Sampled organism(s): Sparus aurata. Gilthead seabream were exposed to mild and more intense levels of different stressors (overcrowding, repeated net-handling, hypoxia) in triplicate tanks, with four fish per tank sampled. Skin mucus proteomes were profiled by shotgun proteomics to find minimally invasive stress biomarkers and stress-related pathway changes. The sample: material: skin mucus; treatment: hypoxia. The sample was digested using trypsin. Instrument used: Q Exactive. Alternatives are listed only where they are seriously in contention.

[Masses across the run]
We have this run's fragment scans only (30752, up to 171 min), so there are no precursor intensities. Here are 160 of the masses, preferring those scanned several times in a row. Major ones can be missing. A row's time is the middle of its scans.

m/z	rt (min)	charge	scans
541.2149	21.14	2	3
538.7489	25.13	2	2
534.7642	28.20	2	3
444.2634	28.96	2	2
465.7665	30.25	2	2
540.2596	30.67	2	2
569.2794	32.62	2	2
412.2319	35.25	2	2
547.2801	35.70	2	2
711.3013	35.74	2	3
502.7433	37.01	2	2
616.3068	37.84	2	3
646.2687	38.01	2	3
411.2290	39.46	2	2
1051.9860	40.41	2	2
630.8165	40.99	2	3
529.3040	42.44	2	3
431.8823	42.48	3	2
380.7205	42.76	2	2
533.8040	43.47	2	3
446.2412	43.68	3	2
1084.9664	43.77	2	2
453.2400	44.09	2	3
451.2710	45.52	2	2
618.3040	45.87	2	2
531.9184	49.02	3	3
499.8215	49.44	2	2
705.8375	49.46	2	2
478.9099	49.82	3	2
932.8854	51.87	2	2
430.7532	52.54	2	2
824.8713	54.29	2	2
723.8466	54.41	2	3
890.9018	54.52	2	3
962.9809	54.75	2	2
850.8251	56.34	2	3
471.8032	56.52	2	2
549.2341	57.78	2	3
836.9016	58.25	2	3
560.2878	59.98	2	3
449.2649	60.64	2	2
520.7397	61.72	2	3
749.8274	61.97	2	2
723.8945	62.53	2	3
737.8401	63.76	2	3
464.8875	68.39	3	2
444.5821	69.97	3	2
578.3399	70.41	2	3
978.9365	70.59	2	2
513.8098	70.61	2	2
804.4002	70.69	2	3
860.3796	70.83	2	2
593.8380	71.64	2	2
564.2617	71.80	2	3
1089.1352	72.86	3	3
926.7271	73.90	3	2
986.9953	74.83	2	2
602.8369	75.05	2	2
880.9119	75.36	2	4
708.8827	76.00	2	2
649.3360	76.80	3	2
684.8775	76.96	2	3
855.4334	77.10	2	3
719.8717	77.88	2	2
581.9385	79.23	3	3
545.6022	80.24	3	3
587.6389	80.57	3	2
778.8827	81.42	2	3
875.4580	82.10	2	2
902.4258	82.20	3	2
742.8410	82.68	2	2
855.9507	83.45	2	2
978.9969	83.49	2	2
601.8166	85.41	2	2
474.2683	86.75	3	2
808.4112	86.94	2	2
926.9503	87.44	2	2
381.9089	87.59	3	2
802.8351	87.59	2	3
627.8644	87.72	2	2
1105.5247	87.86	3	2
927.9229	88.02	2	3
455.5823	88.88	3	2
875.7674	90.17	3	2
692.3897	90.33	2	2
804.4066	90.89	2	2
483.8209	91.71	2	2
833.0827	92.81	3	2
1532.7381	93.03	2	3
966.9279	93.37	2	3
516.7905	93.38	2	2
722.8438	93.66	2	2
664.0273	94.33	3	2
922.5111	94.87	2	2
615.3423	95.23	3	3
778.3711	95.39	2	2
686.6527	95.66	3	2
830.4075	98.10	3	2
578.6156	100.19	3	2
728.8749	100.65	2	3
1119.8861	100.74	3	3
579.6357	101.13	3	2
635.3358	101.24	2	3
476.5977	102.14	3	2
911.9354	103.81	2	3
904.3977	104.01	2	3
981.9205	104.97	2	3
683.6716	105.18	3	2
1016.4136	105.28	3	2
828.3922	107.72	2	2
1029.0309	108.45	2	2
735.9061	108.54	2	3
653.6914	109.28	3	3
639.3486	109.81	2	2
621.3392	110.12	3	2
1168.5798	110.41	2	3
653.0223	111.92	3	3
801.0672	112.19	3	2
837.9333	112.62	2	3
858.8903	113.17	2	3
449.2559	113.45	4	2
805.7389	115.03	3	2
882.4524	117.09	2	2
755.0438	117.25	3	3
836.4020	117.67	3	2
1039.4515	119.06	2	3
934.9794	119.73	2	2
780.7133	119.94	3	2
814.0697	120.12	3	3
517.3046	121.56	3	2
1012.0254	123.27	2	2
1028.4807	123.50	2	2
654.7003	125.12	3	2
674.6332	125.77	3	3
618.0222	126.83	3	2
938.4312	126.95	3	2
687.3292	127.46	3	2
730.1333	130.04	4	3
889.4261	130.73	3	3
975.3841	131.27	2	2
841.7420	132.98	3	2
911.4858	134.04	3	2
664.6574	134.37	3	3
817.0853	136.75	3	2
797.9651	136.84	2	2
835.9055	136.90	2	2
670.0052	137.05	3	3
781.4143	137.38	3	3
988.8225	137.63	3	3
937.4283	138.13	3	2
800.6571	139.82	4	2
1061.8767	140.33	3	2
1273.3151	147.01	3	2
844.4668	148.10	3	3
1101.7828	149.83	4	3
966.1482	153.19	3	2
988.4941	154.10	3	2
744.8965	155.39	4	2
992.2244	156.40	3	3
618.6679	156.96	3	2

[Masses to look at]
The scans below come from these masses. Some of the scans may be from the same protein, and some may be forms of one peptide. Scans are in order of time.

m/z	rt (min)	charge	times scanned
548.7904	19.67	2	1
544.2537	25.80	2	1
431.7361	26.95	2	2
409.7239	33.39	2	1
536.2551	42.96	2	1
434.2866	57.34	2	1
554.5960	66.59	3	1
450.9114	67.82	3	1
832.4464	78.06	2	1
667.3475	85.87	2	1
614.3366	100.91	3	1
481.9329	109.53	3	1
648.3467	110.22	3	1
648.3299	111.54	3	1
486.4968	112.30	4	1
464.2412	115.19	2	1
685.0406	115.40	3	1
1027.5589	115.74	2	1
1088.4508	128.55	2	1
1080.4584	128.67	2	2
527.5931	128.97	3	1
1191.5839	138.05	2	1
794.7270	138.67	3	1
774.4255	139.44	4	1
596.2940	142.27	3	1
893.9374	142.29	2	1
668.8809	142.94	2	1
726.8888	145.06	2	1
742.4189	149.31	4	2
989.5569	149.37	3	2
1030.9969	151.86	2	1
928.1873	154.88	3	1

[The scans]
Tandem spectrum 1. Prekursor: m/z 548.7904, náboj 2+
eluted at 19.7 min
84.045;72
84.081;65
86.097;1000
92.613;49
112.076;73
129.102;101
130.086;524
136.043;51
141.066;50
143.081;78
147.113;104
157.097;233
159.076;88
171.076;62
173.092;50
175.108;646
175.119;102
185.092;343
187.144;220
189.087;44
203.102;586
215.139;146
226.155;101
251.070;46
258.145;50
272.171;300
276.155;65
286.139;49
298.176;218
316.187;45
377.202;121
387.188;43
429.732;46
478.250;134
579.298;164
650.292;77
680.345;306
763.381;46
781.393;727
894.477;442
First choice: TTITTTTTEK
Probability correct: 99%
From: Epiplakin 1 (EPPK1, A0A671YTV5)
Annotated peaks: 86.097 -> immonium L/I, 781.393 -> y7, 175.108 -> a2, 203.102 -> b2, 130.086 -> y1-NH3, 894.477 -> y8, 185.092 -> b2-H2O, 680.345 -> y6, 187.144 -> TI-CO internal, 298.176 -> b3-H2O, 579.298 -> y5, 215.139 -> TI internal, 478.250 -> y4, 377.202 -> y3, 147.113 -> y1, 129.102 -> y1-H2O, 84.045 -> immonium E-H2O, 84.081 -> immonium K-NH3, 276.155 -> y2, 258.145 -> y2-H2O, 763.381 -> y7-H2O, 316.187 -> b3

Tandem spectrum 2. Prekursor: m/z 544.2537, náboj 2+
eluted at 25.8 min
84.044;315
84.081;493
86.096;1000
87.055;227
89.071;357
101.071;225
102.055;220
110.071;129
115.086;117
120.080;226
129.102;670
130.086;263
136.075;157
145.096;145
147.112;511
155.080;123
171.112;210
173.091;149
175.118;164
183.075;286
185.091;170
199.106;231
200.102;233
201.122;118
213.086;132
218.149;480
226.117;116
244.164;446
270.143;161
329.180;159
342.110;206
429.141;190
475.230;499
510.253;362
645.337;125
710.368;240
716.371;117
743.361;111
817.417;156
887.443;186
First choice: ETM[Oxidation]SIYEAK
Probability correct: 99%
From: Epiplakin 1 (EPPK1, A0A671YTV5)
Annotated peaks: 86.096 -> immonium L/I, 129.102 -> y1-H2O, 147.112 -> y1, 84.081 -> immonium K-NH3, 218.149 -> y2, 510.253 -> y4, 84.044 -> immonium E-H2O, 130.086 -> y1-NH3, 710.368 -> y6, 102.055 -> a1, 329.180 -> y3-H2O, 136.075 -> immonium Y, 213.086 -> b2-H2O, 201.122 -> y2-NH3

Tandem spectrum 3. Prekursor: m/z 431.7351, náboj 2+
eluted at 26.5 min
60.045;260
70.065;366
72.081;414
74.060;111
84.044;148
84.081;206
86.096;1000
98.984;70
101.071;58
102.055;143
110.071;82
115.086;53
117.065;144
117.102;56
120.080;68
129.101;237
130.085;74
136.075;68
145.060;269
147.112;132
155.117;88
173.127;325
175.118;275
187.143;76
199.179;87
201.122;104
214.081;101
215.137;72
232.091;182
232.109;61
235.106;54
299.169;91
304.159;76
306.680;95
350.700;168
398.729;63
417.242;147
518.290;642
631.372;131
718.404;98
First choice: SGSITIER
Probability correct: 99%
From: Epiplakin 1 (EPPK1, A0A671YTV5)
Annotated peaks: 86.096 -> immonium L/I, 518.290 -> y4, 173.127 -> SI-CO internal, 175.118 -> y1, 145.060 -> b2, 60.045 -> a1, 232.091 -> b3, 350.700 -> y6-H2O++, 84.044 -> immonium E-H2O, 417.242 -> y3, 117.065 -> a2, 102.055 -> immonium E, 631.372 -> y5, 74.060 -> immonium T, 201.122 -> SI internal, 214.081 -> b3-H2O, 718.404 -> y6, 187.143 -> IT-CO internal, 304.159 -> y2, 215.137 -> IT internal

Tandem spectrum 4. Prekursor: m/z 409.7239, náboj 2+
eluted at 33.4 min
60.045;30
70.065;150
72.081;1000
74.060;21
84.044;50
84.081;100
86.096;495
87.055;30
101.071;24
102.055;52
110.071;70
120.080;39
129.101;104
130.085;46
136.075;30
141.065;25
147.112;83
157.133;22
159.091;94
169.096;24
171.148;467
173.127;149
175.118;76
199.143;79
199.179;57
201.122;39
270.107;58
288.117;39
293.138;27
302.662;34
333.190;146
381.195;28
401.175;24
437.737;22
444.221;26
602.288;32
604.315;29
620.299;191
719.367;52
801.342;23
First choice: VVGTEWK
Probability correct: 99%
From: Epiplakin 1 (EPPK1, A0A671YTV5)
Annotated peaks: 72.081 -> immonium V, 171.148 -> a2, 620.299 -> y5, 333.190 -> y2, 129.101 -> y1-H2O, 84.081 -> immonium K-NH3, 159.091 -> immonium W, 147.112 -> y1, 199.143 -> b2, 270.107 -> GTE-H2O internal, 719.367 -> y6, 102.055 -> immonium E, 84.044 -> immonium E-H2O, 130.085 -> y1-NH3, 288.117 -> GTE internal, 602.288 -> y5-H2O, 444.221 -> y3-H2O, 74.060 -> immonium T

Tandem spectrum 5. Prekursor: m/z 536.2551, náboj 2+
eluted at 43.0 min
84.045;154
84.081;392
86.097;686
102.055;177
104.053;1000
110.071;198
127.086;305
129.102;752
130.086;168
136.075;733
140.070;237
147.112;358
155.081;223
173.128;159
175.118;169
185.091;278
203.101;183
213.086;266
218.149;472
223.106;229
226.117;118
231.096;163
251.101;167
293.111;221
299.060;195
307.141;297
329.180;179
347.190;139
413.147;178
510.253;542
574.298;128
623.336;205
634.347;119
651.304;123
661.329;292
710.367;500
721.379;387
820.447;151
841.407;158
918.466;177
Relative to scan 2, this peptide measures about 16.00 Da lighter. Shared peaks include scan 2's y1, y2, y4 and y6.
First choice: ETMSIYEAK
Probability correct: 99%
From: Epiplakin 1 (EPPK1, A0A671YTV5)
Annotated peaks: 104.053 -> immonium M, 129.102 -> y1-H2O, 136.075 -> immonium Y, 86.097 -> immonium L/I, 510.253 -> y4, 710.367 -> y6, 218.149 -> y2, 84.081 -> immonium K-NH3, 147.112 -> y1, 213.086 -> b2-H2O, 293.111 -> YE internal, 623.336 -> y5, 203.101 -> a2, 329.180 -> y3-H2O, 102.055 -> a1, 130.086 -> y1-NH3, 231.096 -> b2, 841.407 -> y7, 84.045 -> immonium E-H2O, 347.190 -> y3

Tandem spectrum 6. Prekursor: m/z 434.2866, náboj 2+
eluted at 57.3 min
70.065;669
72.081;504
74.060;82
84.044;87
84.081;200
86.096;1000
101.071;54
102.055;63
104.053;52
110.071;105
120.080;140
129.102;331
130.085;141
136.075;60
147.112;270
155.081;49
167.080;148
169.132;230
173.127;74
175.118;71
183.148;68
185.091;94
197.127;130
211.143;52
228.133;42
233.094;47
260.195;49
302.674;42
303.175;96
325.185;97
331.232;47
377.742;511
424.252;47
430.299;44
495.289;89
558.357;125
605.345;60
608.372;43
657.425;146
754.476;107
First choice: LPVQVAIK
Probability correct: 99%
From: Epiplakin 1 (EPPK1, A0A671YTV5)
Annotated peaks: 86.096 -> immonium L/I, 70.065 -> immonium P, 377.742 -> y7++, 72.081 -> immonium V, 129.102 -> y1-H2O, 147.112 -> y1, 169.132 -> PV-CO internal, 84.081 -> immonium K-NH3, 657.425 -> y6, 130.085 -> y1-NH3, 197.127 -> PV internal, 558.357 -> y5, 754.476 -> y7, 325.185 -> PVQ internal, 495.289 -> PVQVA internal, 84.044 -> immonium Q-NH3, 183.148 -> a2, 101.071 -> immonium Q, 211.143 -> b2, 260.195 -> y2, 424.252 -> PVQV internal, 331.232 -> y3, 430.299 -> y4, 608.372 -> b6, 228.133 -> VQ internal

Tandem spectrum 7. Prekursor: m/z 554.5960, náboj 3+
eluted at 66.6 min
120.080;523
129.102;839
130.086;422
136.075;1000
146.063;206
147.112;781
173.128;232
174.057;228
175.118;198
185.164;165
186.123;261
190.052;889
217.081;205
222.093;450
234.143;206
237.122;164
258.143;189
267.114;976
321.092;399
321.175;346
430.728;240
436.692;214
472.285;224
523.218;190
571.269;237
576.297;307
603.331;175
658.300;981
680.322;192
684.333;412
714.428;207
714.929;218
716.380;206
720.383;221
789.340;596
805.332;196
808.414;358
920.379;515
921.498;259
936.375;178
First choice: MYTDTEIKQEFEK
Probability correct: 99%
From: Epiplakin 1 (EPPK1, A0A671YTV5)
Annotated peaks: 136.075 -> immonium Y, 267.114 -> a2, 129.102 -> y1-H2O, 147.112 -> y1, 120.080 -> immonium F, 130.086 -> y1-NH3, 684.333 -> y11++, 808.414 -> y6, 576.297 -> y9++, 921.498 -> y7, 680.322 -> y5, 258.143 -> y2-H2O

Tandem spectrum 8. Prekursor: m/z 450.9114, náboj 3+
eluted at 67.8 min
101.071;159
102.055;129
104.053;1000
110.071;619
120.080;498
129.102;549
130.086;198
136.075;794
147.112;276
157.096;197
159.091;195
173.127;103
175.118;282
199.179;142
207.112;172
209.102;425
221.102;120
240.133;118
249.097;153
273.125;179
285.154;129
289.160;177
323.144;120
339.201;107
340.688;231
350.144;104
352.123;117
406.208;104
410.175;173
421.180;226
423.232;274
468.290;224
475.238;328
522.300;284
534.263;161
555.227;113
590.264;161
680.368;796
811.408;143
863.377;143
First choice: QGVVGVMPDHALK
Probability correct: 90%
From: Si:ch211-210b2.2 (LOC115569421, A0A671TIB5)
Annotated peaks: 104.053 -> immonium M, 680.368 -> y6, 110.071 -> immonium H, 129.102 -> y1-H2O, 209.102 -> HA internal, 522.300 -> b6-H2O, 147.112 -> y1, 423.232 -> b5-H2O, 340.688 -> y6++, 421.180 -> PDHA internal, 468.290 -> y4, 130.086 -> y1-NH3, 157.096 -> GV internal, 534.263 -> PDHAL internal, 101.071 -> a1, 811.408 -> y7, 285.154 -> b3, 406.208 -> y7++, 350.144 -> PDH internal

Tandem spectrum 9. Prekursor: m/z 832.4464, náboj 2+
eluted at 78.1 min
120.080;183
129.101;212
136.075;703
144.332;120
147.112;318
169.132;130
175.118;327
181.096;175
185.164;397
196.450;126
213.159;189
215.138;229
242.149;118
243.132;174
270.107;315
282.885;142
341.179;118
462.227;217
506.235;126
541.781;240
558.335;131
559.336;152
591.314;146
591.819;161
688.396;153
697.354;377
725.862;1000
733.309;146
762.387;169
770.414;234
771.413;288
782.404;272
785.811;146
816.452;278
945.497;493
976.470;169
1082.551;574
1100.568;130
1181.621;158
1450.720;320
First choice: VIGPDVHEQLLSAER via the M+1 peak
Probability correct: 99%
From: Epiplakin 1 (EPPK1, A0A671YTV5)
Annotated peaks: 725.862 -> y13++, 1082.551 -> y9, 945.497 -> y8, 185.164 -> a2, 697.354 -> y12++, 175.118 -> y1, 1450.720 -> y13, 270.107 -> GPD internal, 816.452 -> y7, 782.404 -> y14++, 541.781 -> y9++, 462.227 -> y4, 213.159 -> b2, 591.819 -> y10++ M+1, 1181.621 -> y10, 688.396 -> y6, 591.314 -> y10++, 242.149 -> QL internal

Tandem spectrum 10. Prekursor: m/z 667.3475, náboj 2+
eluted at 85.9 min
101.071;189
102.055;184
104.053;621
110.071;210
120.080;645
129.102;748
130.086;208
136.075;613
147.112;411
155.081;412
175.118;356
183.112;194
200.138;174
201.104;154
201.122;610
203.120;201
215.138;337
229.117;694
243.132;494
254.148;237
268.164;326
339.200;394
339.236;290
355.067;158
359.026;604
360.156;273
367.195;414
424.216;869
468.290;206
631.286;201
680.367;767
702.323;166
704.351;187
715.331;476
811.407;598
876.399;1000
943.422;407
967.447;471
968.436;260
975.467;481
Relative to scan 8, this peptide measures about 17.03 Da lighter. Shared peaks include that scan's y1, y4, y6 and y7.
First choice: [Gln->pyro-Glu]-QGVVGVMPDHALK
Probability correct: 98%
From: Si:ch211-210b2.2 (LOC115569421, A0A671TIB5)
Annotated peaks: 424.216 -> b5, 680.367 -> y6, 129.102 -> y1-H2O, 104.053 -> immonium M, 811.407 -> y7, 367.195 -> b4, 147.112 -> y1, 339.200 -> a4, 110.071 -> immonium H, 130.086 -> y1-NH3, 468.290 -> y4, 101.071 -> immonium Q

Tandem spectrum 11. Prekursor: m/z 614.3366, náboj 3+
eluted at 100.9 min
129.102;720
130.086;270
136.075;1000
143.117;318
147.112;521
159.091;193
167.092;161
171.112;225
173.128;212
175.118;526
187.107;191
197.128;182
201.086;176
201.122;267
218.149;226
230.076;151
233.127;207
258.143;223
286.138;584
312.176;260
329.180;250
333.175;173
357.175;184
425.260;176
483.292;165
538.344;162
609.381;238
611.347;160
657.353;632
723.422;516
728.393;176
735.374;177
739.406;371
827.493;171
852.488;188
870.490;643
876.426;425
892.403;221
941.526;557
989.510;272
First choice: KPVSAQQLLDSDIIDAK
Probability correct: 99%
From: Epiplakin 1 (EPPK1, A0A671YTV5)
Annotated peaks: 129.102 -> y1-H2O, 147.112 -> y1, 876.426 -> y8, 739.406 -> b7, 989.510 -> y9, 130.086 -> y1-NH3, 201.122 -> y2-NH3, 218.149 -> y2, 258.143 -> VSA internal, 852.488 -> b8, 333.175 -> y3, 483.292 -> b5, 167.092 -> y3++, 611.347 -> b6

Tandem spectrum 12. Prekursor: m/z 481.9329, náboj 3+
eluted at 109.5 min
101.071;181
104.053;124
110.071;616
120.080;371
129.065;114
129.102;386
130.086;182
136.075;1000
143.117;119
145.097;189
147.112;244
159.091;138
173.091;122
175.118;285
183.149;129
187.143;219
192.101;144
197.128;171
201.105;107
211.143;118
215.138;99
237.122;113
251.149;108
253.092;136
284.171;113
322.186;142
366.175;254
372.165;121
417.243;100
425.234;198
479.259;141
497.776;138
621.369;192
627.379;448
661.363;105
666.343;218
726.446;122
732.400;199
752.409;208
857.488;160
First choice: DHLLLSVGAEVYK
Probability correct: 90%
From: Si:ch211-210b2.2 (LOC115569421, A0A671TIB5)
Annotated peaks: 136.075 -> immonium Y, 110.071 -> immonium H, 129.102 -> y1-H2O, 366.175 -> b3, 147.112 -> y1, 666.343 -> y6, 130.086 -> y1-NH3, 479.259 -> b4, 253.092 -> b2, 661.363 -> b6-H2O

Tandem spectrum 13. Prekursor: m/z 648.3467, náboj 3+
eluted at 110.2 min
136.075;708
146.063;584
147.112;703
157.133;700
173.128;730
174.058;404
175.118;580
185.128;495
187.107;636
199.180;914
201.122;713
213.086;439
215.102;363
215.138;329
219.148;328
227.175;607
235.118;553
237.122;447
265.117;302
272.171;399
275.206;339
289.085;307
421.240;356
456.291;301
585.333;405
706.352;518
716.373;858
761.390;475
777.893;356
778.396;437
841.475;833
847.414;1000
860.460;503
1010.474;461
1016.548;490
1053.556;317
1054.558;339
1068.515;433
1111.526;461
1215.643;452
First choice: LSVEEAVAQGVVGNEWKK
Probability correct: 90%
From: Epiplakin 1 (EPPK1, A0A671YTV5)
Annotated peaks: 173.128 -> a2, 201.122 -> b2, 147.112 -> y1, 860.460 -> y7, 1016.548 -> y9, 761.390 -> y6, 1215.643 -> y11, 275.206 -> y2

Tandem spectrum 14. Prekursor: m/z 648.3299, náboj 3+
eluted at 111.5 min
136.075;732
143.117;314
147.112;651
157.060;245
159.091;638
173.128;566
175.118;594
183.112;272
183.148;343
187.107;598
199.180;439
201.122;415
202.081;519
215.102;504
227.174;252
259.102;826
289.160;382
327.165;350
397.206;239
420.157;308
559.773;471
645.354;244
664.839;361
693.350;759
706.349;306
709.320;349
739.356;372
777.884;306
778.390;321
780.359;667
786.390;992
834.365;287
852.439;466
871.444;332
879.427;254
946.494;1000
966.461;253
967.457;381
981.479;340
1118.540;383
First choice: SNGIWGPIHELGHNQQR
Probability correct: 90%
From: Si:ch211-210b2.2 (LOC115569421, A0A671TIB5)
Annotated peaks: 786.390 -> y13++, 259.102 -> b3, 693.350 -> y12++, 159.091 -> immonium W, 175.118 -> y1, 202.081 -> b2, 559.773 -> y9++, 852.439 -> y7, 1118.540 -> y9, 739.356 -> y6, 664.839 -> y11++, 981.479 -> y8, 871.444 -> y15++, 778.390 -> y13-NH3++ M+1, 777.884 -> y13-NH3++

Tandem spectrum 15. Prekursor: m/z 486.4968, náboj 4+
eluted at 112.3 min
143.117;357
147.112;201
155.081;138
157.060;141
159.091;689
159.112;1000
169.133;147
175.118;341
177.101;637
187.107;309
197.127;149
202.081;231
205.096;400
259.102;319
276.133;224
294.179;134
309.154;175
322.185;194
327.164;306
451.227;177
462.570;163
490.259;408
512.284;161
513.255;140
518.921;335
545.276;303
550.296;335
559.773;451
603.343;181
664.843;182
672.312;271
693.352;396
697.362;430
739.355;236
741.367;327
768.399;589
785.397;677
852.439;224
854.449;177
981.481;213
Same neutral mass as scan 14, at another charge. Shared peaks include scan 14's b3, y1, y6, y7, y8, y9++, y11++ and y12++.
First choice: SNGIWGPIHELGHNQQR
Probability correct: 99%
From: Si:ch211-210b2.2 (LOC115569421, A0A671TIB5)
Annotated peaks: 159.091 -> immonium W, 559.773 -> y9++, 693.352 -> y12++, 175.118 -> y1, 259.102 -> b3, 545.276 -> y4, 739.355 -> y6, 202.081 -> b2, 852.439 -> y7, 981.481 -> y8, 664.843 -> y11++, 462.570 -> y12+++

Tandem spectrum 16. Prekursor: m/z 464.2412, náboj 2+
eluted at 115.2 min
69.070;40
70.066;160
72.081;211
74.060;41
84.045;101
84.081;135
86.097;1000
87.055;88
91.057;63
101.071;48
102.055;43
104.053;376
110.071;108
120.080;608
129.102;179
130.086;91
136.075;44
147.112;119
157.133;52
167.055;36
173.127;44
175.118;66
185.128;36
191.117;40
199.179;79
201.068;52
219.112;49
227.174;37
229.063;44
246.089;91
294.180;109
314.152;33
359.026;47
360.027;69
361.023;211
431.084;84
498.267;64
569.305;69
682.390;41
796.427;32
First choice: MNLAGFFK
Probability correct: 99%
From: a variant or close relative of Si:ch211-210b2.2 (LOC115569421, A0A671TIB5)
Annotated peaks: 86.097 -> immonium L/I, 120.080 -> immonium F, 104.053 -> immonium M, 129.102 -> y1-H2O, 84.081 -> immonium K-NH3, 147.112 -> y1, 294.180 -> y2, 246.089 -> b2, 130.086 -> y1-NH3, 87.055 -> immonium N, 569.305 -> y5, 498.267 -> y4, 157.133 -> LA-CO internal, 229.063 -> b2-NH3, 682.390 -> y6, 185.128 -> LA internal, 796.427 -> y7

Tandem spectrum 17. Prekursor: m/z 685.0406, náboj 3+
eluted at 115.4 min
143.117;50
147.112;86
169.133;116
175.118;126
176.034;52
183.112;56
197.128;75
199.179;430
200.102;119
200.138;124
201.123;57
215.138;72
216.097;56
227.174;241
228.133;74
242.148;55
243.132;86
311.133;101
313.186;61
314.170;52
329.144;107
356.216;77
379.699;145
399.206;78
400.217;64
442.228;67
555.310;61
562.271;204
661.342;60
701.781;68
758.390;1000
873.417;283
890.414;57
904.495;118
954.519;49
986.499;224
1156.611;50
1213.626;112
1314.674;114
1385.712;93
First choice: LLEAQIATGGIIDPVYSHR
Probability correct: 99%
From: Epiplakin 1 (EPPK1, A0A671YTV5)
Annotated peaks: 758.390 -> y6, 199.179 -> a2, 873.417 -> y7, 227.174 -> b2, 986.499 -> y8, 562.271 -> y4, 379.699 -> y6++, 175.118 -> y1, 200.102 -> AQ internal, 169.133 -> PV-CO internal, 1314.674 -> y12, 1213.626 -> y11, 329.144 -> EAQ internal, 311.133 -> EAQ-H2O internal, 1385.712 -> y13, 243.132 -> LE internal, 399.206 -> y3, 356.216 -> b3, 197.128 -> PV internal, 228.133 -> GGI internal, 215.138 -> LE-CO internal, 442.228 -> LEAQ internal, 313.186 -> AQI internal, 555.310 -> b5, 661.342 -> y5, 216.097 -> TGG internal, 242.148 -> QI internal, 314.170 -> LEA internal, 1156.611 -> y10, 954.519 -> b10

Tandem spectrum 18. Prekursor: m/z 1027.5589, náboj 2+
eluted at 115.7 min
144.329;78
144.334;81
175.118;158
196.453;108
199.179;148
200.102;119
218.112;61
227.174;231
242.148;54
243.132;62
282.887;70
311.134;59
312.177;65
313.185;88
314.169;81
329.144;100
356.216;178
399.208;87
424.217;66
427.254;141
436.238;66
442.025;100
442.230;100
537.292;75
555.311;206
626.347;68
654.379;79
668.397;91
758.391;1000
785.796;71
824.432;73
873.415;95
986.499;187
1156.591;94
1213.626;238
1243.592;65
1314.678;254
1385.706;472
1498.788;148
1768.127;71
First choice: LLEAQIATGGIIDPVYSHR via the M+1 peak
Probability correct: 99%
From: Epiplakin 1 (EPPK1, A0A671YTV5)
Annotated peaks: 758.391 -> y6, 1385.706 -> y13, 1314.678 -> y12, 1213.626 -> y11, 227.174 -> b2, 555.311 -> b5, 986.499 -> y8, 356.216 -> b3, 175.118 -> y1, 199.179 -> a2, 1498.788 -> y14, 427.254 -> b4, 200.102 -> AQ internal, 442.230 -> LEAQ internal, 329.144 -> EAQ internal, 873.415 -> y7, 668.397 -> b6, 313.185 -> AQI internal, 399.208 -> y3, 314.169 -> LEA internal, 312.177 -> y2, 243.132 -> LE internal, 311.134 -> EAQ-H2O internal, 242.148 -> QI internal

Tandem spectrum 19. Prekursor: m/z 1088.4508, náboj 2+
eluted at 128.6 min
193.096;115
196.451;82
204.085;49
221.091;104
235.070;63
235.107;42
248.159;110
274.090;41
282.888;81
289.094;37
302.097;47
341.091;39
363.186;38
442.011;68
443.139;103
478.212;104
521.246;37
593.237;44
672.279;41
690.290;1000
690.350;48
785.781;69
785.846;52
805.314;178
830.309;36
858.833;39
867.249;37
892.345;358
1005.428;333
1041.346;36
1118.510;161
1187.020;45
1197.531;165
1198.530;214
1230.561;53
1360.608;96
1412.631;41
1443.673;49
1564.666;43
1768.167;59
First choice: GYFDEGM[Oxidation]NQILSDPDDDTK
Probability correct: 99%
From: Epiplakin 1 (EPPK1, A0A671YTV5)
Annotated peaks: 690.290 -> y6, 892.345 -> y8, 1005.428 -> y9, 805.314 -> y7, 1118.510 -> y10, 193.096 -> a2, 248.159 -> y2, 478.212 -> y4, 221.091 -> b2, 443.139 -> DPDD internal, 1360.608 -> y12, 302.097 -> DEG internal, 593.237 -> y5, 1564.666 -> y14, 672.279 -> y6-H2O, 363.186 -> y3, 1041.346 -> b9-NH3

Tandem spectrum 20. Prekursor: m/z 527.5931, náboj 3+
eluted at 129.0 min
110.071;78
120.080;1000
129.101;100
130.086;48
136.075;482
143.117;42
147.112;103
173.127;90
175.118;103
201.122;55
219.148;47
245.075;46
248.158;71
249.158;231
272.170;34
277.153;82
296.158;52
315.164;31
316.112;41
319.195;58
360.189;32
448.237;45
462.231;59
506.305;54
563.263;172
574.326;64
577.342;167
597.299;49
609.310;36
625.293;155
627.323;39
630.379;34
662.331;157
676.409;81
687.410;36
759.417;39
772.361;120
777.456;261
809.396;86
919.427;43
First choice: KGEFYFFVDEATK
Probability correct: 99%
From: Epiplakin 1 (EPPK1, A0A671YTV5)
Annotated peaks: 120.080 -> immonium F, 136.075 -> immonium Y, 563.263 -> y5, 662.331 -> y6, 625.293 -> b5, 772.361 -> b6, 147.112 -> y1, 129.101 -> y1-H2O, 809.396 -> y7, 248.158 -> y2, 462.231 -> b4, 319.195 -> y3, 597.299 -> a5, 130.086 -> y1-NH3, 245.075 -> DE internal, 448.237 -> y4, 919.427 -> b7, 316.112 -> DEA internal, 315.164 -> b3

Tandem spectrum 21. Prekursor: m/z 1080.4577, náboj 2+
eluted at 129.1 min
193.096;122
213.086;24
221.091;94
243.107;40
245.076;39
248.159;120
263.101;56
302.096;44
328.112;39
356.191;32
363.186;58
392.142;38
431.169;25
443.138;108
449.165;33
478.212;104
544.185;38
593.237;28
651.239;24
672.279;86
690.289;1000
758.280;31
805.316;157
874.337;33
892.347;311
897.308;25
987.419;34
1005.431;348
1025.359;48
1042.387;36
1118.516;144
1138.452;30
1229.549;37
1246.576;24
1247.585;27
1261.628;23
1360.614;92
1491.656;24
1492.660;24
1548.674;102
Compared with scan 19, this peptide measures about 15.99 Da lighter. The peaks in common include that scan's y4, y5, y6, y7, y8, y9, y10 and y12. Moved by the same mass: scan 19's y14 to 1548.674.
First choice: GYFDEGMNQILSDPDDDTK
Probability correct: 99%
From: Epiplakin 1 (EPPK1, A0A671YTV5)
Annotated peaks: 690.289 -> y6, 1005.431 -> y9, 892.347 -> y8, 805.316 -> y7, 1118.516 -> y10, 193.096 -> a2, 248.159 -> y2, 443.138 -> DPDD internal, 478.212 -> y4, 1548.674 -> y14, 221.091 -> b2, 1360.614 -> y12, 672.279 -> y6-H2O, 363.186 -> y3, 263.101 -> FD internal, 1025.359 -> b9-NH3, 302.096 -> DEG internal, 243.107 -> NQ internal, 328.112 -> DPD internal, 245.076 -> DE internal, 544.185 -> PDDDT internal, 392.142 -> FDE internal, 1229.549 -> y11-NH3, 1042.387 -> b9, 987.419 -> y9-H2O, 874.337 -> y8-H2O, 449.165 -> FDEG internal, 356.191 -> NQI internal, 1138.452 -> b10-NH3, 593.237 -> y5, 1247.585 -> y11 M+1, 431.169 -> GMNQ internal, 897.308 -> b8-NH3, 1492.660 -> y13 M+1, 213.086 -> DP internal, 651.239 -> b6-H2O, 1491.656 -> y13, 1246.576 -> y11

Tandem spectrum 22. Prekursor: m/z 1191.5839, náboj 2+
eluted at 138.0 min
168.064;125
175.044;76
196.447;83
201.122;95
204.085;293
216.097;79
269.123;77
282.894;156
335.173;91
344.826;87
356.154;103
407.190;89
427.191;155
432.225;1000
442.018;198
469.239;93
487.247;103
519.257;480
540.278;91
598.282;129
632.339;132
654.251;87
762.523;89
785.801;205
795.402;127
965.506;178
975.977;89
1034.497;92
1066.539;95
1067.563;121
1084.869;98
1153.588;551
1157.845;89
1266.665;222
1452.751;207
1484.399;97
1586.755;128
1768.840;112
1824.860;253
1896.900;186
First choice: ISANTAGGEEWISTGLYLSPGMK
Probability correct: 99%
From: Si:ch211-210b2.2 (LOC115569421, A0A671TIB5)
Annotated peaks: 432.225 -> y4, 1153.588 -> y11, 519.257 -> y5, 1824.860 -> y17, 1266.665 -> y12, 1452.751 -> y13, 965.506 -> y9, 632.339 -> y6, 598.282 -> b7-NH3, 795.402 -> y7, 487.247 -> b5, 201.122 -> b2, 469.239 -> b5-H2O, 540.278 -> b6-H2O, 335.173 -> y3, 216.097 -> NT internal

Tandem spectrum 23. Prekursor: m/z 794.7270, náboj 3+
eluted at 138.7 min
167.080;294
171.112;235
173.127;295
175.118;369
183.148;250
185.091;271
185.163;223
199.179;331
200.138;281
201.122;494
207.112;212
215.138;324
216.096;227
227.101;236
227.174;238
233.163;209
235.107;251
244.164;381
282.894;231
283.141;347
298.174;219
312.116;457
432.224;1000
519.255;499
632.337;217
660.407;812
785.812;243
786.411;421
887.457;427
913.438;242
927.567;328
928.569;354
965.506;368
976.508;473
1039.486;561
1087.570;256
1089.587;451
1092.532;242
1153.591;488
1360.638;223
Same neutral mass as scan 22, at another charge. Shared peaks include that scan's b2, y4, y5, y6, y9 and y11.
First choice: ISANTAGGEEWISTGLYLSPGMK
Probability correct: 90%
From: Si:ch211-210b2.2 (LOC115569421, A0A671TIB5)
Annotated peaks: 432.224 -> y4, 519.255 -> y5, 201.122 -> b2, 1153.591 -> y11, 244.164 -> a3, 965.506 -> y9, 173.127 -> a2, 298.174 -> LSP internal, 632.337 -> y6

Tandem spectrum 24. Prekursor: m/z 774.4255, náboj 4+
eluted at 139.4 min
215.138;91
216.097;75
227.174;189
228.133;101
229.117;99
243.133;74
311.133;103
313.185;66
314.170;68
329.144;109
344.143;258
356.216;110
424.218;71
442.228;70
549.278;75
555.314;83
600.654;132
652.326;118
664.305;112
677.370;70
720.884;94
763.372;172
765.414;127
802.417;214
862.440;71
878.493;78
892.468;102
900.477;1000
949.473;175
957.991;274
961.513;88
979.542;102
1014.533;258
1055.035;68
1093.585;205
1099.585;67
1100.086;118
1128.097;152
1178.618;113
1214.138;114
Relative to scan 17, the neutral mass is about 1041.57 Da heavier. Shared peaks include scan 17's b2, b3 and b5. Moved by the same mass, divided by the ion's charge: that scan's y6++ to 900.477 (y15++ here).
First choice: LLEAQIATGGIIDPVYSHRVPVQVAYER
Probability correct: 99%
From: Epiplakin 1 (EPPK1, A0A671YTV5)
Annotated peaks: 900.477 -> y15++, 957.991 -> y16++, 1014.533 -> y17++, 802.417 -> y13++, 227.174 -> b2, 949.473 -> y16-NH3++, 1128.097 -> y20++, 600.654 -> y15+++, 1100.086 -> y19++ M+1, 1214.138 -> y22++, 1178.618 -> y21++, 356.216 -> b3, 329.144 -> EAQ internal, 311.133 -> EAQ-H2O internal, 228.133 -> VQ internal, 229.117 -> ID internal, 720.884 -> y12++, 215.138 -> LE-CO internal, 961.513 -> y8, 555.314 -> b5, 216.097 -> TGG internal, 243.133 -> LE internal, 424.218 -> y7-NH3++, 677.370 -> y11++, 442.228 -> LEAQ internal, 314.170 -> LEA internal, 1099.585 -> y19++, 313.185 -> AQI internal

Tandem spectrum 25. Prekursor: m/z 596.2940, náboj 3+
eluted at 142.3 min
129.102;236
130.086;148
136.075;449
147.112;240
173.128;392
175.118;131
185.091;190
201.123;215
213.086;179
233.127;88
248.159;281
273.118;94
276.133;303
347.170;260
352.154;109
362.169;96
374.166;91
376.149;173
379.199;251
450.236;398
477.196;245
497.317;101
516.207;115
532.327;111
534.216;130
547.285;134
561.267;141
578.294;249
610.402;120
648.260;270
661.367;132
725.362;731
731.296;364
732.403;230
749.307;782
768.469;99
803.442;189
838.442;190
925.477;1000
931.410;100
First choice: DPYTGNTISLFQAMTK
Probability correct: 98%
From: Epiplakin 1 (EPPK1, A0A671YTV5)
Annotated peaks: 925.477 -> y8, 749.307 -> b7, 725.362 -> y6, 136.075 -> immonium Y, 450.236 -> y4, 173.128 -> IS-CO internal, 731.296 -> b7-H2O, 276.133 -> FQ internal, 248.159 -> y2, 648.260 -> b6, 347.170 -> FQA internal, 379.199 -> y3, 578.294 -> y5, 477.196 -> b4, 147.112 -> y1, 129.102 -> y1-H2O, 201.123 -> IS internal, 838.442 -> y7, 185.091 -> a2, 213.086 -> b2, 376.149 -> b3, 130.086 -> y1-NH3, 561.267 -> y5-NH3, 534.216 -> b5, 516.207 -> b5-H2O, 931.410 -> b9-H2O, 362.169 -> y3-NH3, 273.118 -> TGN internal, 374.166 -> TGNT internal
Likely interfering peptide: RQVLLSASEAAEMILR, 3+, precursor 596.33. Ions: 175.118 -> y1, 497.317 -> b4, 532.327 -> y4, 610.402 -> b5, 661.367 -> y5, 732.403 -> y6, 768.469 -> b7, 803.442 -> y7

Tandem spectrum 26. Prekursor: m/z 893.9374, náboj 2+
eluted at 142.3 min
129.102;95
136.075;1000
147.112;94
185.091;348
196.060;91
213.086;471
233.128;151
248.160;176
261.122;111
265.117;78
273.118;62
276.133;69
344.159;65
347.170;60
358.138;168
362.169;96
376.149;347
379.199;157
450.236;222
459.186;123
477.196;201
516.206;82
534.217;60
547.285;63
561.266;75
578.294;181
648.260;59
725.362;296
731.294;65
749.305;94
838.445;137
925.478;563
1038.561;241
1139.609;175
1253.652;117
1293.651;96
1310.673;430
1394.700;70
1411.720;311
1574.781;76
The same neutral mass as scan 25, in a different charge state and at about the same time. Shared peaks include that scan's y1, y2, y3, y4, y5, y6, y7 and y8.
First choice: DPYTGNTISLFQAMTK
Probability correct: 99%
From: Epiplakin 1 (EPPK1, A0A671YTV5)
Annotated peaks: 136.075 -> immonium Y, 925.478 -> y8, 213.086 -> b2, 1310.673 -> y12, 185.091 -> a2, 376.149 -> b3, 1411.720 -> y13, 725.362 -> y6, 1038.561 -> y9, 450.236 -> y4, 477.196 -> b4, 578.294 -> y5, 248.160 -> y2, 1139.609 -> y10, 358.138 -> b3-H2O, 379.199 -> y3, 233.128 -> PY-CO internal, 838.445 -> y7, 459.186 -> b4-H2O, 1253.652 -> y11, 261.122 -> PY internal, 1293.651 -> y12-NH3, 362.169 -> y3-NH3, 129.102 -> y1-H2O, 147.112 -> y1, 749.305 -> b7, 516.206 -> b5-H2O, 265.117 -> YT internal, 1574.781 -> y14, 561.266 -> y5-NH3, 1394.700 -> y13-NH3, 276.133 -> FQ internal, 731.294 -> b7-H2O, 273.118 -> TGN internal, 534.217 -> b5, 347.170 -> FQA internal, 648.260 -> b6

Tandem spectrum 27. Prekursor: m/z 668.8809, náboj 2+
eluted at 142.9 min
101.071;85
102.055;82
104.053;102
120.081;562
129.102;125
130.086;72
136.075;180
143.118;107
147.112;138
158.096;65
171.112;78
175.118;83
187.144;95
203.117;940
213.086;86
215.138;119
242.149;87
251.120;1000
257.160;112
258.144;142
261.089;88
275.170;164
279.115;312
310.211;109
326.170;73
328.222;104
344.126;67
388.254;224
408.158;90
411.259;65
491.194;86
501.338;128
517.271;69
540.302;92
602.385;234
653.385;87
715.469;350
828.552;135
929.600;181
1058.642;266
First choice: FMETILTIIQK
Probability correct: 99%
From: Epiplakin 1 (EPPK1, A0A671YTV5)
Annotated peaks: 251.120 -> a2, 120.081 -> immonium F, 715.469 -> y6, 279.115 -> b2, 1058.642 -> y9, 602.385 -> y5, 388.254 -> y3, 929.600 -> y8, 275.170 -> y2, 258.144 -> y2-NH3, 147.112 -> y1, 828.552 -> y7, 501.338 -> y4, 129.102 -> y1-H2O, 215.138 -> TI internal, 257.160 -> y2-H2O, 310.211 -> TIL-H2O internal, 328.222 -> TIL internal, 104.053 -> immonium M, 187.144 -> TI-CO internal, 408.158 -> b3, 261.089 -> ME internal, 242.149 -> IQ internal, 491.194 -> b4-H2O, 101.071 -> immonium Q, 102.055 -> immonium E, 130.086 -> y1-NH3

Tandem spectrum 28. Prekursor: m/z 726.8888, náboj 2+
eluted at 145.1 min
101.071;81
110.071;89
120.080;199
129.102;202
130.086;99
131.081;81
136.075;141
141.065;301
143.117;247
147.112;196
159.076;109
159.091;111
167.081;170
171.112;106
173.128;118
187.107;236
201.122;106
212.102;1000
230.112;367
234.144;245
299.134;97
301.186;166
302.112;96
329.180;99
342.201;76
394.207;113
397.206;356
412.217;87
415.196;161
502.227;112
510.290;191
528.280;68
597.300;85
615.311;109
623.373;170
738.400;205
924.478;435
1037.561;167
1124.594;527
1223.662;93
First choice: GTAVSLWDLLYSK
Probability correct: 99%
From: Epiplakin 1 (EPPK1, A0A671YTV5)
Annotated peaks: 212.102 -> b3-H2O, 1124.594 -> y9, 924.478 -> y7, 230.112 -> b3, 397.206 -> y3, 141.065 -> b2-H2O, 143.117 -> AV-CO internal, 234.144 -> y2, 187.107 -> VS internal, 738.400 -> y6, 129.102 -> y1-H2O, 147.112 -> y1, 510.290 -> y4, 623.373 -> y5, 1037.561 -> y8, 301.186 -> a4, 415.196 -> LWD internal, 136.075 -> immonium Y, 173.128 -> SL-CO internal, 502.227 -> SLWD internal, 159.091 -> immonium W, 159.076 -> b2, 171.112 -> AV internal, 201.122 -> SL internal, 130.086 -> y1-NH3, 329.180 -> b4, 302.112 -> WD internal, 1223.662 -> y10, 131.081 -> a2, 342.201 -> DLL internal, 528.280 -> LWDL internal

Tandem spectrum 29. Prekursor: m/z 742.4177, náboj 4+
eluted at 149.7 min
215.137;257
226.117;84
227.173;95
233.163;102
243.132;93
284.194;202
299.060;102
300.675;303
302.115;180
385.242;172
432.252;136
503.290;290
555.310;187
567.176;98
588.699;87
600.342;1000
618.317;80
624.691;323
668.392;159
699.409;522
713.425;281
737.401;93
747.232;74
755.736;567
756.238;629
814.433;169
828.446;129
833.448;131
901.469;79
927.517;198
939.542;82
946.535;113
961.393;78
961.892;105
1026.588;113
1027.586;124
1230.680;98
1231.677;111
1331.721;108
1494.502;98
First choice: GLLTPGTSLVLLEAQAATGFVIDPVNNKK
Probability correct: 90%
From: Epiplakin 1 (EPPK1, A0A671YTV5)
Annotated peaks: 699.409 -> y6, 503.290 -> y4, 284.194 -> b3, 927.517 -> y8, 555.310 -> PGTSLV internal, 385.242 -> b4, 814.433 -> y7, 1027.586 -> y9 M+1, 1026.588 -> y9, 1231.677 -> y11 M+1, 1331.721 -> y12, 1230.680 -> y11, 737.401 -> y14++, 939.542 -> b10, 901.469 -> y17++

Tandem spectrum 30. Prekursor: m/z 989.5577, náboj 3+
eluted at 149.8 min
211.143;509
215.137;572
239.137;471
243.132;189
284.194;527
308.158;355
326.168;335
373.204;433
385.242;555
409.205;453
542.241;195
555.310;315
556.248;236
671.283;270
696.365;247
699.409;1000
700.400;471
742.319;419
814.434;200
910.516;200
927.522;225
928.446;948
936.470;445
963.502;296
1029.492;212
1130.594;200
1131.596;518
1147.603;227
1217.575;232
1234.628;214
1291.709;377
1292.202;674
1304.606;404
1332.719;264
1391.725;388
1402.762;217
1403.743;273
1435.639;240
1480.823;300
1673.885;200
Same neutral mass as scan 29, in a different charge state and at about the same time. Recurring here: scan 29's b3, b4, y6, y7 and y8.
First choice: GLLTPGTSLVLLEAQAATGFVIDPVNNKK
Probability correct: 60%
From: Epiplakin 1 (EPPK1, A0A671YTV5), if the peptide is right
Annotated peaks: 699.409 -> y6, 1292.202 -> y25++ M+1, 385.242 -> b4, 284.194 -> b3, 1291.709 -> y25++, 326.168 -> IDP internal, 555.310 -> PGTSLV internal, 927.522 -> y8, 1402.762 -> y13, 814.434 -> y7

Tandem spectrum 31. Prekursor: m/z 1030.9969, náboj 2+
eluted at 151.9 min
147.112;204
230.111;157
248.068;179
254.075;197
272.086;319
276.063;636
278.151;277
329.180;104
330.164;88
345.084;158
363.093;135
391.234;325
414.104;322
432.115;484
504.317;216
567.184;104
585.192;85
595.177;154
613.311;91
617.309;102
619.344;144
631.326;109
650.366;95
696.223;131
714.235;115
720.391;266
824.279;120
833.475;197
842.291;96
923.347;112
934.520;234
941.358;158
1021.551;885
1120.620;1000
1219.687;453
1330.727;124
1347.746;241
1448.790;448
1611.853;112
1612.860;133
First choice: DC[Carbamidomethyl]SSYTQVVSTLTDILMK
Probability correct: 99%
From: Si:ch211-210b2.2 (LOC115569421, A0A671TIB5)
Annotated peaks: 1120.620 -> y10, 1021.551 -> y9, 276.063 -> b2, 432.115 -> b4-H2O, 1219.687 -> y11, 1448.790 -> y13, 391.234 -> y3, 278.151 -> y2, 720.391 -> y6, 1347.746 -> y12, 934.520 -> y8, 504.317 -> y4, 147.112 -> y1, 833.475 -> y7, 248.068 -> a2, 345.084 -> b3-H2O, 941.358 -> b8, 230.111 -> TQ internal, 595.177 -> b5-H2O, 619.344 -> y5, 363.093 -> b3, 1612.860 -> y14 M+1, 696.223 -> b6-H2O, 1330.727 -> y12-NH3, 824.279 -> b7-H2O, 714.235 -> b6, 1611.853 -> y14, 923.347 -> b8-H2O, 329.180 -> TQV internal, 842.291 -> b7, 330.164 -> LTD internal

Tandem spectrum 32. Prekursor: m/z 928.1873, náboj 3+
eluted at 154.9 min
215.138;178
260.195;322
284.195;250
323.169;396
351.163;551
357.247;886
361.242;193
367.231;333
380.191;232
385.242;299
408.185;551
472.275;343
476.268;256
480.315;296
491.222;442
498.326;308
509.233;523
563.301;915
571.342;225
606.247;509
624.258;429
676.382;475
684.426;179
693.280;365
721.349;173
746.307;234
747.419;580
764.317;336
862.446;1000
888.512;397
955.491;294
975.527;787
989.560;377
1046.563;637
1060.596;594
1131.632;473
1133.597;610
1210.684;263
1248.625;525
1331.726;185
First choice: IGILTPGTALC[Carbamidomethyl]LLEAQAATGFIVDPLK
Probability correct: 85%
From: Epiplakin 1 (EPPK1, A0A671YTV5)
Annotated peaks: 357.247 -> y3, 1060.596 -> y10, 1131.632 -> y11, 888.512 -> y8, 989.560 -> y9, 472.275 -> y4, 260.195 -> y2, 498.326 -> b5, 385.242 -> GILT internal, 480.315 -> b5-H2O, 1210.684 -> b12, 284.195 -> b3, 571.342 -> y5, 684.426 -> y6

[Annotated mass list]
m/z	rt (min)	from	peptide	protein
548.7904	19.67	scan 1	TTITTTTTEK	EPPK1
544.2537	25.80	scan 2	ETM[Oxidation]SIYEAK	EPPK1
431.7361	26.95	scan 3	SGSITIER	EPPK1
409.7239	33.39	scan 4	VVGTEWK	EPPK1
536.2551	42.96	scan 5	ETMSIYEAK	EPPK1
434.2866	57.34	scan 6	LPVQVAIK	EPPK1
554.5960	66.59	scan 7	MYTDTEIKQEFEK	EPPK1
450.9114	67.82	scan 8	QGVVGVMPDHALK	Si:ch211-210b2.2 (A0A671TIB5)
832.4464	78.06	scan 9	VIGPDVHEQLLSAER via the M+1 peak	EPPK1
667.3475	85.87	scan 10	[Gln->pyro-Glu]-QGVVGVMPDHALK	Si:ch211-210b2.2 (A0A671TIB5)
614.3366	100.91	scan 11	KPVSAQQLLDSDIIDAK	EPPK1
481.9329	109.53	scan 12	DHLLLSVGAEVYK	Si:ch211-210b2.2 (A0A671TIB5)
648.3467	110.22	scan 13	LSVEEAVAQGVVGNEWKK	EPPK1
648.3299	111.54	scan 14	SNGIWGPIHELGHNQQR	Si:ch211-210b2.2 (A0A671TIB5)
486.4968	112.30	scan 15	SNGIWGPIHELGHNQQR	Si:ch211-210b2.2 (A0A671TIB5)
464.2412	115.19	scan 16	MNLAGFFK	a variant or close relative of Si:ch211-210b2.2 (A0A671TIB5)
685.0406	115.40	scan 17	LLEAQIATGGIIDPVYSHR	EPPK1
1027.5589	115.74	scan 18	LLEAQIATGGIIDPVYSHR via the M+1 peak	EPPK1
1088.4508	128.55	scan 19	GYFDEGM[Oxidation]NQILSDPDDDTK	EPPK1
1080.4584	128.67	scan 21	GYFDEGMNQILSDPDDDTK	EPPK1
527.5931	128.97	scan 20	KGEFYFFVDEATK	EPPK1
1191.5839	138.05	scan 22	ISANTAGGEEWISTGLYLSPGMK	Si:ch211-210b2.2 (A0A671TIB5)
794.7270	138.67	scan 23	ISANTAGGEEWISTGLYLSPGMK	Si:ch211-210b2.2 (A0A671TIB5)
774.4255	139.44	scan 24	LLEAQIATGGIIDPVYSHRVPVQVAYER	EPPK1
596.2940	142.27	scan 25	DPYTGNTISLFQAMTK	EPPK1
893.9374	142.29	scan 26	DPYTGNTISLFQAMTK	EPPK1
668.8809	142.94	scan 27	FMETILTIIQK	EPPK1
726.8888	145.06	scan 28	GTAVSLWDLLYSK	EPPK1
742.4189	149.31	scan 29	GLLTPGTSLVLLEAQAATGFVIDPVNNKK	EPPK1
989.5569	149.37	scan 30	GLLTPGTSLVLLEAQAATGFVIDPVNNKK (uncertain)	EPPK1, if the peptide is right
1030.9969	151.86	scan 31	DC[Carbamidomethyl]SSYTQVVSTLTDILMK	Si:ch211-210b2.2 (A0A671TIB5)
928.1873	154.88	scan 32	IGILTPGTALC[Carbamidomethyl]LLEAQAATGFIVDPLK	EPPK1

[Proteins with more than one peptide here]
- Scans 1, 2, 3, 4, 5, 6, 7, 9, 11, 13, 17, 18, 19, 20, 21, 24, 25, 26, 27, 28, 29 and 32: 18 peptides of Epiplakin 1 (EPPK1, A0A671YTV5). These scans cover residues 600-626, 779-791, 864-880, 971-985, 1037-1044, 1256-1302, 1342-1360, 1424-1436, 1481-1488, 1566-1574, 1616-1622, 1637-1652, 1663-1709, 1774-1786, 2481-2491 and 2848-2857 of its 3531 residues. Scan 30 may belong here too.
- Scans 8, 10, 12, 14, 15, 16, 22, 23 and 31: 6 peptides of Si:ch211-210b2.2 (LOC115569421, A0A671TIB5) or of its close relatives.